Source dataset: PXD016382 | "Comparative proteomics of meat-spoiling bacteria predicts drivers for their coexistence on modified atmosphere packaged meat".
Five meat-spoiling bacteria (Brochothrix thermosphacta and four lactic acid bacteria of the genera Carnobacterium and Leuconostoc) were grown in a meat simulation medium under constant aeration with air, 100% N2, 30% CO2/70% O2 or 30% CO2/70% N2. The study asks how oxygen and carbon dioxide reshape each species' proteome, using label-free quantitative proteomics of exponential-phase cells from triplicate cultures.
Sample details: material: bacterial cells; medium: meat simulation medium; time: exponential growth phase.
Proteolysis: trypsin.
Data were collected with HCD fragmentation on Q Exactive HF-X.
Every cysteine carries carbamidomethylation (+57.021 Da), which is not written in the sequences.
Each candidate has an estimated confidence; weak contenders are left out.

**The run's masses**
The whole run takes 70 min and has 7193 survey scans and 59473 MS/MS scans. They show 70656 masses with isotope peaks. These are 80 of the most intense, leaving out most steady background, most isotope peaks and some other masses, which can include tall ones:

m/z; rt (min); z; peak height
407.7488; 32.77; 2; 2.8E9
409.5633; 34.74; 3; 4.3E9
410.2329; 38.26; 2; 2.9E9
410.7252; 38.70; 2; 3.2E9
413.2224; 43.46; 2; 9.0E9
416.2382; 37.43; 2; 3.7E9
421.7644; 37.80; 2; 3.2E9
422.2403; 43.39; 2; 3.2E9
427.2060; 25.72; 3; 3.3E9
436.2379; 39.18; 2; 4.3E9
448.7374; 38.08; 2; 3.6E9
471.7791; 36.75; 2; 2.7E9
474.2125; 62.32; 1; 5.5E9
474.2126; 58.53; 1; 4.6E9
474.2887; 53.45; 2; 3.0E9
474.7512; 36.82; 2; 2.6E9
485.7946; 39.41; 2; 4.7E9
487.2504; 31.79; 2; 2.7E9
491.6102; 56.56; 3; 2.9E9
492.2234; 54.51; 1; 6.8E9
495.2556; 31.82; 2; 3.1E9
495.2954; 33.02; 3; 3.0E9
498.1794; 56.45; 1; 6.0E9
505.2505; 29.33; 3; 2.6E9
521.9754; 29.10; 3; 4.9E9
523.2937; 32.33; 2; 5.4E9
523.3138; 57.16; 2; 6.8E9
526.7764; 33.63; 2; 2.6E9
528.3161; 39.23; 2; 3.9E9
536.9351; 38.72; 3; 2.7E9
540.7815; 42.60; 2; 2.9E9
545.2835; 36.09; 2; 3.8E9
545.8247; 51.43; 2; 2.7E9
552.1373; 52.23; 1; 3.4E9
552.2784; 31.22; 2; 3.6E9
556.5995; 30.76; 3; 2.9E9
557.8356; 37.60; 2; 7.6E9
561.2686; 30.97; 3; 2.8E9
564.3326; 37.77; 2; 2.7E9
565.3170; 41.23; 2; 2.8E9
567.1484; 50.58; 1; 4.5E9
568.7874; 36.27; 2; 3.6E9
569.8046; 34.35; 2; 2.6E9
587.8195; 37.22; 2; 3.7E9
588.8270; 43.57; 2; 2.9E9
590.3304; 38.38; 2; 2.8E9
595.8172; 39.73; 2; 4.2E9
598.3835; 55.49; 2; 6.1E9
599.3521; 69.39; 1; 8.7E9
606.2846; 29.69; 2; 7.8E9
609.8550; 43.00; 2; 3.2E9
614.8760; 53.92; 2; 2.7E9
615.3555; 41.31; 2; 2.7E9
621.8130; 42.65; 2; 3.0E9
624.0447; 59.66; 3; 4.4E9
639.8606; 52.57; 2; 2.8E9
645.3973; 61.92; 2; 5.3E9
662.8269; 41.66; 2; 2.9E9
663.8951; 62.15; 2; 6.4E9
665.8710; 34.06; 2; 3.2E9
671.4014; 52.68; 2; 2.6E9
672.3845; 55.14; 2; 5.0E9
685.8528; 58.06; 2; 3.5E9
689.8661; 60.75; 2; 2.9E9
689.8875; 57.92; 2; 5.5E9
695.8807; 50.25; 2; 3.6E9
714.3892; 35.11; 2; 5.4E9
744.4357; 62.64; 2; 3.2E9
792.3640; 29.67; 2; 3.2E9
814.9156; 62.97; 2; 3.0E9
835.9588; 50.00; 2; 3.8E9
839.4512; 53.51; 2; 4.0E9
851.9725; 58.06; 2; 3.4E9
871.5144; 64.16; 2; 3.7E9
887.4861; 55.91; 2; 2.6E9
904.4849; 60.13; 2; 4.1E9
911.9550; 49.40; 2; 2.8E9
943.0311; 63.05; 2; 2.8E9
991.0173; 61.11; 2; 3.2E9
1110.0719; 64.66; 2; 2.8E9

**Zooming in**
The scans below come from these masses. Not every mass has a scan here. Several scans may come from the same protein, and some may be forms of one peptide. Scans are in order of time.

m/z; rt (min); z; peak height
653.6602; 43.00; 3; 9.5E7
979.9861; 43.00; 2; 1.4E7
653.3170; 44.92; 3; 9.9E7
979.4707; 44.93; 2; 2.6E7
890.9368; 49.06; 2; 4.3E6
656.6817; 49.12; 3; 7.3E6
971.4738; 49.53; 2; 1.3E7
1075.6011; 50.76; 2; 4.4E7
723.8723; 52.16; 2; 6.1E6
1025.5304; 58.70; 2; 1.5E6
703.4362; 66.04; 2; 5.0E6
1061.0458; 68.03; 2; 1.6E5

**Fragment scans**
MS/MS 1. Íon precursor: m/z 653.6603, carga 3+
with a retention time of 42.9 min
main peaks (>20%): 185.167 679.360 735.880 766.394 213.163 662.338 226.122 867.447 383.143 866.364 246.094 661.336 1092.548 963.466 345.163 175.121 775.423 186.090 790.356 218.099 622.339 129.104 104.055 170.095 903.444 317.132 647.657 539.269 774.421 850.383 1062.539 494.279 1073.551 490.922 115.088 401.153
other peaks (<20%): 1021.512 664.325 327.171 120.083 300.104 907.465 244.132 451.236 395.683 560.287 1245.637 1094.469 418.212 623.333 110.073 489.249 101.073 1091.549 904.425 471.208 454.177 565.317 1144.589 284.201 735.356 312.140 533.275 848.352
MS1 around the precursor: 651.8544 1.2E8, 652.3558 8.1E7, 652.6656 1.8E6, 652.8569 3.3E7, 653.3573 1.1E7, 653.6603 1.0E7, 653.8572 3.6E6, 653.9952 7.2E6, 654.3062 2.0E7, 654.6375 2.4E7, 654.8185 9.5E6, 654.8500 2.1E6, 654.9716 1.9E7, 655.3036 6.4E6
Peptide matches:
1) QGMTAPQTAGIIHSDFER - very strong, 99%
From: Ribosome-binding ATPase YchF (ychF, A0A2R8A441)
Matched peaks: 101.073 = a1+ | 104.055 = imm(M) | 110.073 = imm(H) | 120.083 = imm(F) | 175.121 = y1+ | 186.090 = b2+ | 226.122 = y3++ | 284.201 = GII internal | 300.104 = b3-NH3+ | 317.132 = b3+ | 327.171 = PQT internal | 395.683 = y6++ | 401.153 = b4-NH3+ | 451.236 = y3+ | 471.208 = b5-H2O+ | 647.657 = precursor-H2O+++ | 735.880 = y13++ | 790.356 = y6+ | 903.444 = y7+ | 1073.551 = y9+ | 1144.589 = y10+ | 1245.637 = y11+
Likely interfering peptide: NMVLDAMASNNK [z=2] - 246.094 = b2+ | 345.163 = b3+ | 533.275 = y5+ | 735.356 = y7+ | 850.383 = y8+ | 963.466 = y9+ | 1062.539 = y10+

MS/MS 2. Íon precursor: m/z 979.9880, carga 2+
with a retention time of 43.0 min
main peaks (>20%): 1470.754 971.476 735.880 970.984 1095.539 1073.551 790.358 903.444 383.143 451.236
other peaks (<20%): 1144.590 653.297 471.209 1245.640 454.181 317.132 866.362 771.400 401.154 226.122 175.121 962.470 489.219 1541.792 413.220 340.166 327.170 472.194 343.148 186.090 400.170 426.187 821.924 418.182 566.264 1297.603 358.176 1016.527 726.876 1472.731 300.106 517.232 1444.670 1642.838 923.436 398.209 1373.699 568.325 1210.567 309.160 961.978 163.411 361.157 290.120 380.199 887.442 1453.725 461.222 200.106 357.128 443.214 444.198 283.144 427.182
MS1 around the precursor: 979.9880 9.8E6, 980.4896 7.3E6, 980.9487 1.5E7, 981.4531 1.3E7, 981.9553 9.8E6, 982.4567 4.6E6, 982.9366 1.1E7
The same neutral mass as scan 1, at another charge and at about the same time. Shared peaks include that scan's y1+, y3+, y6+, y7+, y9+, y10+, y11+ and y13++.
Peptide matches:
1) QGMTAPQTAGIIHSDFER - very strong, 99%
From: Ribosome-binding ATPase YchF (ychF, A0A2R8A441)
Matched peaks: 175.121 = y1+ | 186.090 = b2+ | 226.122 = PQ internal | 290.120 = GMT internal | 300.106 = b3-NH3+ | 309.160 = PQT-H2O internal | 317.132 = b3+ | 327.170 = PQT internal | 358.176 = QTAG internal | 361.157 = GMTA internal | 398.209 = TAPQ internal | 400.170 = b4-H2O+ | 401.154 = b4-NH3+ | 418.182 = b4+ | 451.236 = y3+ | 461.222 = a5+ | 471.209 = b5-H2O+ | 472.194 = b5-NH3+ | 489.219 = b5+ | 566.264 = y4+ | 653.297 = y5+ | 726.876 = y13-H2O++ | 735.880 = y13++ | 771.400 = y14++ | 790.358 = y6+ | 821.924 = y15++ | 887.442 = y16++ | 903.444 = y7+ | 970.984 = precursor-H2O++ | 971.476 = precursor-NH3++ | 1016.527 = y8+ | 1073.551 = y9+ | 1144.590 = y10+ | 1245.640 = y11+ | 1373.699 = y12+ | 1453.725 = y13-NH3+ | 1470.754 = y13+ | 1541.792 = y14+ | 1642.838 = y15+
Likely interfering peptide: DKTGDFSDPMTSGGATFAR [z=2] - 517.232 = b5+ | 866.362 = b8+ | 1095.539 = y11+ | 1210.567 = y12+ | 1297.603 = y13+ | 1444.670 = y14+

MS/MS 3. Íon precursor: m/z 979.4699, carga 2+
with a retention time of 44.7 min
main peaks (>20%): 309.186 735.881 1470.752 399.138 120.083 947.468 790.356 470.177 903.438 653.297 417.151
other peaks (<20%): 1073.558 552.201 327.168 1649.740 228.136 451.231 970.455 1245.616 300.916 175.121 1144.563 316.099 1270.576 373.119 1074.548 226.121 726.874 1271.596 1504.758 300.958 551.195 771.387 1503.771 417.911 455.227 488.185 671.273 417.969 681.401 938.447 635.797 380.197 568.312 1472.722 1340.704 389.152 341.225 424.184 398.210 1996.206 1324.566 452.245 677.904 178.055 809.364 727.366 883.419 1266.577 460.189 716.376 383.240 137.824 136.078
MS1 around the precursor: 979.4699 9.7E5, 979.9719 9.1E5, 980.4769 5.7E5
Against scan 1, the neutral mass is about 1.03 Da lighter. Shared peaks include that scan's y1+, y3+, y6+, y7+, y9+, y10+, y11+ and y13++. Shifted by that mass: that scan's b3+ to 316.099.
Peptide matches:
1) (pyro)-QGM(ox)TAPQTAGIIHSDFER - very strong, 99%
From: Ribosome-binding ATPase YchF (ychF, A0A2R8A441)
Matched peaks: 120.083 = imm(F) | 175.121 = y1+ | 226.121 = PQ internal | 316.099 = b3+ | 327.168 = PQT internal | 389.152 = a4+ | 398.210 = TAPQ internal | 399.138 = b4-H2O+ | 417.151 = b4+ | 424.184 = b5-CH4SO+ | 451.231 = y3+ | 455.227 = PQTAG internal | 460.189 = a5+ | 470.177 = b5-H2O+ | 488.185 = b5+ | 568.312 = PQTAGI internal | 653.297 = y5+ | 726.874 = y13-H2O++ | 727.366 = y13-NH3++ | 735.881 = y13++ | 771.387 = y14++ | 790.356 = y6+ | 883.419 = b17-H2O++ | 903.438 = y7+ | 947.468 = precursor-CH4SO++ | 970.455 = precursor-H2O++ | 1073.558 = y9+ | 1144.563 = y10+ | 1245.616 = y11+ | 1470.752 = y13+

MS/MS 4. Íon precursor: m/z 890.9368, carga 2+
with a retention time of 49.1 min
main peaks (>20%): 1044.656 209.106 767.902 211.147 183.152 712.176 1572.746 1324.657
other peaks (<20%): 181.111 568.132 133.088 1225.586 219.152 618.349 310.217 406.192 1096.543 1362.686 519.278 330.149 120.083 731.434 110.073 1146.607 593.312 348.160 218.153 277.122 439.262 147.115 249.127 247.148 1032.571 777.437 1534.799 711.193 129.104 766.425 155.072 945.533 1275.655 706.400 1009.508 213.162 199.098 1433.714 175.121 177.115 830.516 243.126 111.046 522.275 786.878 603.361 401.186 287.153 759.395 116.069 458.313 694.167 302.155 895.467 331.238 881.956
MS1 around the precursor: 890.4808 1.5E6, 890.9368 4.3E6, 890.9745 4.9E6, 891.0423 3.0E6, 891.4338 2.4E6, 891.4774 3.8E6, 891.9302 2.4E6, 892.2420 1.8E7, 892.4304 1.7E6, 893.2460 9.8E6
Peptide matches:
1) EFAASENSDVIVICAR - strong, 90%
From: Ribosome-binding ATPase YchF (ychF, A0A2R8A441)
Matched peaks: 120.083 = imm(F) | 175.121 = y1+ | 249.127 = a2+ | 277.122 = b2+ | 330.149 = b3-H2O+ | 348.160 = b3+ | 401.186 = b4-H2O+ | 406.192 = y3+ | 519.278 = y4+ | 618.349 = y5+ | 731.434 = y6+ | 945.533 = y8+ | 1032.571 = y9+ | 1146.607 = y10+ | 1275.655 = y11+ | 1362.686 = y12+ | 1433.714 = y13+
Likely interfering peptide: FVPIVESNEYNSAIAK [z=2] - 147.115 = y1+ | 218.153 = y2+ | 247.148 = b2+ | 331.238 = y3+ | 766.425 = y7+ | 895.467 = y8+ | 1009.508 = y9+ | 1096.543 = y10+ | 1225.586 = y11+ | 1324.657 = y12+ | 1534.799 = y14+

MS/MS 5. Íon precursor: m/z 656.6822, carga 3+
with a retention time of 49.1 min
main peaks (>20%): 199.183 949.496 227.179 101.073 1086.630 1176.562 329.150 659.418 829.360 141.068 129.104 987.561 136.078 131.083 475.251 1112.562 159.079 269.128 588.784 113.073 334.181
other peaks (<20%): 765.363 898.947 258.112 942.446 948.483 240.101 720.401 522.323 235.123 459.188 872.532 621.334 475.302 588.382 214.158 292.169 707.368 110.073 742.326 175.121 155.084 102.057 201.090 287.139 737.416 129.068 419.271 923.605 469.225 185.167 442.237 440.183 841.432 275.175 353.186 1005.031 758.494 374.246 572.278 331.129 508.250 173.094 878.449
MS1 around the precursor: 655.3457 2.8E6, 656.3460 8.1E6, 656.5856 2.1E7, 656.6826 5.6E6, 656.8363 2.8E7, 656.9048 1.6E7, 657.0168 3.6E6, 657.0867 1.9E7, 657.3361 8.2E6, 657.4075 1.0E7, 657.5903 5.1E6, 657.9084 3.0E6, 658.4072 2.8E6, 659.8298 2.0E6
Peptide matches:
1) SDQQILGYIPDNTPIHR isolated at M+1 - strong, 85%
2) none of these - very weak, 15%
From: Energy-coupling factor transporter transmembrane protein EcfT (CKN69_06915, A0A2R8A331)
Matched peaks: 101.073 = imm(Q) | 110.073 = imm(H) | 136.078 = imm(Y) | 175.121 = y1+ | 331.129 = b3+ | 459.188 = b4+ | 475.251 = y8++ | 522.323 = y4+ | 572.278 = b5+ | 737.416 = y6+ | 949.496 = y8+

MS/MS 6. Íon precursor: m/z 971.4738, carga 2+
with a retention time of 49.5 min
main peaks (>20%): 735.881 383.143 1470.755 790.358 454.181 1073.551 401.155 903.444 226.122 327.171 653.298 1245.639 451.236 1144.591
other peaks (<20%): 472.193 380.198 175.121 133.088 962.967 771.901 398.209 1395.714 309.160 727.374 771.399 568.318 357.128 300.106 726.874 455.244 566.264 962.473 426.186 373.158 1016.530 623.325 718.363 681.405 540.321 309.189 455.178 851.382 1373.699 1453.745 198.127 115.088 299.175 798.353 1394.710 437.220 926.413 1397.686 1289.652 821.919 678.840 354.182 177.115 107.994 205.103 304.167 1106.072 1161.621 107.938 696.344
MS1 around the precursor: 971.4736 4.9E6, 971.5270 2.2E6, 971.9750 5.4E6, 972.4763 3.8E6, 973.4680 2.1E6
Compared with scan 3, the neutral mass is about 15.99 Da lighter. The peaks in common include scan 3's y5+, y6+, y7+, y9+, y11+, y13+, y13++ and y14++. Moved by the same mass: that scan's b3+ to 300.106, b4+ to 401.155, b5+ to 472.193.
Peptide matches:
1) (pyro)-QGMTAPQTAGIIHSDFER - very strong, 99%
From: Ribosome-binding ATPase YchF (ychF, A0A2R8A441)
Matched peaks: 175.121 = y1+ | 198.127 = PQ-CO internal | 226.122 = PQ internal | 300.106 = b3+ | 304.167 = y2+ | 309.160 = PQT-H2O internal | 327.171 = PQT internal | 373.158 = a4+ | 383.143 = b4-H2O+ | 398.209 = TAPQ internal | 401.155 = b4+ | 451.236 = y3+ | 454.181 = b5-H2O+ | 472.193 = b5+ | 566.264 = y4+ | 568.318 = PQTAGI internal | 623.325 = y11++ | 653.298 = y5+ | 678.840 = y12-NH3++ | 726.874 = y13-H2O++ | 727.374 = y13-NH3++ | 735.881 = y13++ | 771.399 = y14++ | 771.901 = y14++ isotope | 790.358 = y6+ | 798.353 = b8+ | 821.919 = y15++ | 851.382 = b9-H2O+ | 903.444 = y7+ | 926.413 = b10+ | 962.473 = precursor-H2O++ | 962.967 = precursor-NH3++ | 1016.530 = y8+ | 1073.551 = y9+ | 1144.591 = y10+ | 1245.639 = y11+ | 1289.652 = b13+ | 1373.699 = y12+ | 1470.755 = y13+

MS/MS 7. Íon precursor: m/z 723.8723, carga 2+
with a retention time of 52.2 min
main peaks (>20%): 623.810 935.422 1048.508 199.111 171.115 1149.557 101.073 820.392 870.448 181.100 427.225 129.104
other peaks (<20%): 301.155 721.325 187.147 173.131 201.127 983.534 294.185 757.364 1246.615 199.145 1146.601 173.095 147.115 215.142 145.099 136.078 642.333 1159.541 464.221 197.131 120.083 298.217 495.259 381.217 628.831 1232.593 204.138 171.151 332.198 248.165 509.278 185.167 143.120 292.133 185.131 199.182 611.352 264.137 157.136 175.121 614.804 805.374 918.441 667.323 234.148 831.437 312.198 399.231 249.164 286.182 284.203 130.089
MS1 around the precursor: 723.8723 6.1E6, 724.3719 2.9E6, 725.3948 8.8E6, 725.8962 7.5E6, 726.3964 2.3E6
Peptide matches:
1) TAQYIIDFYQGK - strong, 90%
From: Amidohydrolase (CKN69_03310, A0A5F0MHC0)
Matched peaks: 101.073 = imm(Q) | 120.083 = imm(F) | 129.104 = y1-H2O+ | 130.089 = y1-NH3+ | 136.078 = imm(Y) | 145.099 = a2+ | 147.115 = y1+ | 173.095 = b2+ | 204.138 = y2+ | 301.155 = b3+ | 332.198 = y3+ | 464.221 = b4+ | 495.259 = y4+ | 628.831 = y10-H2O++ | 642.333 = y5+ | 757.364 = y6+ | 870.448 = y7+ | 983.534 = y8+ | 1146.601 = y9+

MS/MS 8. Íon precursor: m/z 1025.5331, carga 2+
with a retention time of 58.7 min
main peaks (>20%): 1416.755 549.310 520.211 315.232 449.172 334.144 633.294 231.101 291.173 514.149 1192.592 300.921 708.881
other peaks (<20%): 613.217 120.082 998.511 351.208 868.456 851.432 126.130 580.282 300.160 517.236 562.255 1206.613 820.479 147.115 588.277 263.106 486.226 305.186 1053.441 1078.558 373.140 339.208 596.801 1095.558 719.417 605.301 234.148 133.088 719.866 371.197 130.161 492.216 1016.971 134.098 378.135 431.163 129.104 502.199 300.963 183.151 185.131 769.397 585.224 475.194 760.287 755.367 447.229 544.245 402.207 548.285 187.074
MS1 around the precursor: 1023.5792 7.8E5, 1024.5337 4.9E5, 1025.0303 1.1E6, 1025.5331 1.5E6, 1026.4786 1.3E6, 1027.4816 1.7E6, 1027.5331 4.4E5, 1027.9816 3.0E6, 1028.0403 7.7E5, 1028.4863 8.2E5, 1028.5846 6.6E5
Peptide matches:
1) ADFDALPIQEETGLPFASK isolated at M+1 - very strong, 99%
From: Amidohydrolase (CKN69_03310, A0A5F0MHC0)
Matched peaks: 120.082 = imm(F) | 129.104 = y1-H2O+ | 147.115 = y1+ | 185.131 = AL internal | 187.074 = b2+ | 231.101 = ET internal | 234.148 = y2+ | 263.106 = DF internal | 300.160 = DAL internal | 305.186 = y3+ | 334.144 = b3+ | 339.208 = PIQ internal | 371.197 = IQE internal | 378.135 = DFD internal | 431.163 = b4-H2O+ | 447.229 = FDAL internal | 449.172 = b4+ | 492.216 = a5+ | 502.199 = b5-H2O+ | 520.211 = b5+ | 549.310 = y5+ | 605.301 = a6+ | 633.294 = b6+ | 708.881 = y13++ | 719.417 = y7+ | 1078.558 = y10+ | 1206.613 = y11+ | 1416.755 = y13+

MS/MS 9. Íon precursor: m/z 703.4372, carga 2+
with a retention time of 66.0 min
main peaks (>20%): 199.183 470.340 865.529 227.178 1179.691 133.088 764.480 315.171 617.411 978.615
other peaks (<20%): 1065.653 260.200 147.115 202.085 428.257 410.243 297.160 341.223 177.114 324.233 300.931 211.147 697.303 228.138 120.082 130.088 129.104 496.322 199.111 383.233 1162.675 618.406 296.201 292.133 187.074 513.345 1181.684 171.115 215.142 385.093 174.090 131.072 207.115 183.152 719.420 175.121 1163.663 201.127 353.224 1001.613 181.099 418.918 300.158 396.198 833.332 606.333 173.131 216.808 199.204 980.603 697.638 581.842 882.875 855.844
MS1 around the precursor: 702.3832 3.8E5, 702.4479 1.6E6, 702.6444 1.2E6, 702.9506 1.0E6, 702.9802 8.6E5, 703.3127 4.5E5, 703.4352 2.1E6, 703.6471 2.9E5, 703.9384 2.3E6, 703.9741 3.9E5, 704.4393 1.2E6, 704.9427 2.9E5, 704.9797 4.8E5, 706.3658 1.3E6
Peptide matches:
1) LLNSLTFFPIIK - very strong, 99%
From: CvpA family protein (MX635_11830, A0AAW8RG60)
Matched peaks: 120.082 = imm(F) | 129.104 = y1-H2O+ | 130.088 = y1-NH3+ | 147.115 = y1+ | 173.131 = SL-CO internal | 174.090 = NS-CO internal | 183.152 = PI-CO internal | 199.183 = a2+ | 201.127 = SL internal | 202.085 = NS internal | 211.147 = PI internal | 215.142 = LT internal | 227.178 = b2+ | 228.138 = LN internal | 260.200 = y2+ | 297.160 = LNS-H2O internal | 315.171 = LNS internal | 324.233 = PII internal | 341.223 = b3+ | 396.198 = TFF internal | 410.243 = b4-H2O+ | 428.257 = b4+ | 470.340 = y4+ | 581.842 = y10-NH3++ | 617.411 = y5+ | 764.480 = y6+ | 865.529 = y7+ | 978.615 = y8+ | 1065.653 = y9+ | 1162.675 = y10-NH3+ | 1179.691 = y10+

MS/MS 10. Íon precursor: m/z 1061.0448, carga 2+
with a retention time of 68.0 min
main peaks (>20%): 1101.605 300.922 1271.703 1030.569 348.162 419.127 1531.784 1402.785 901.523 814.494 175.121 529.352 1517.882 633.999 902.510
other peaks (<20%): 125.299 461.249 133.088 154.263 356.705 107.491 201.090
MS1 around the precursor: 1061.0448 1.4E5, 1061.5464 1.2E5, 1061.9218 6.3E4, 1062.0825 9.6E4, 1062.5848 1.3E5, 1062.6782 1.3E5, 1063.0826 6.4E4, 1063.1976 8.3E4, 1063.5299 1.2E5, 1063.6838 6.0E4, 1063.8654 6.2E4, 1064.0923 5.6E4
Peptide matches:
1) AEFLEEMGIAESGLDQLIR - very strong, 99%
From: Ribosome-binding ATPase YchF (ychF, A0A2R8A441)
Matched peaks: 175.121 = y1+ | 201.090 = b2+ | 348.162 = b3+ | 461.249 = b4+ | 529.352 = y4+ | 814.494 = y7+ | 901.523 = y8+ | 1030.569 = y9+ | 1101.605 = y10+ | 1271.703 = y12+ | 1531.784 = y14+

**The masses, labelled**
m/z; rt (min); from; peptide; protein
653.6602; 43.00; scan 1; QGMTAPQTAGIIHSDFER; ychF
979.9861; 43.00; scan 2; QGMTAPQTAGIIHSDFER; ychF
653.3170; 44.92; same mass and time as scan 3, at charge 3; (pyro)-QGM(ox)TAPQTAGIIHSDFER; ychF
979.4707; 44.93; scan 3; (pyro)-QGM(ox)TAPQTAGIIHSDFER; ychF
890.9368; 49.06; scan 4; EFAASENSDVIVICAR; ychF
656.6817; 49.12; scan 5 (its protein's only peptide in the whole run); SDQQILGYIPDNTPIHR isolated at M+1; Energy-coupling factor transporter transmembrane protein EcfT (A0A2R8A331) (rests on one peptide)
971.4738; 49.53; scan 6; (pyro)-QGMTAPQTAGIIHSDFER; ychF
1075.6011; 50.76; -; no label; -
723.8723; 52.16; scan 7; TAQYIIDFYQGK; Amidohydrolase (A0A5F0MHC0)
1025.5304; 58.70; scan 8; ADFDALPIQEETGLPFASK isolated at M+1; Amidohydrolase (A0A5F0MHC0)
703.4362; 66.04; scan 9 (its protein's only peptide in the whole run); LLNSLTFFPIIK; CvpA family protein (A0AAW8RG60) (rests on one peptide)
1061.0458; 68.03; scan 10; AEFLEEMGIAESGLDQLIR; ychF

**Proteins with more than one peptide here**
- Scans 1, 2, 3, 4, 6 and 10: 3 peptides of Ribosome-binding ATPase YchF (ychF, A0A2R8A441). These scans cover residues 227-242, 256-274 and 300-317 of its 366 residues.
- Scans 7 and 8: 2 peptides of Amidohydrolase (CKN69_03310, A0A5F0MHC0). These scans cover residues 31-42 and 73-91 of its 390 residues.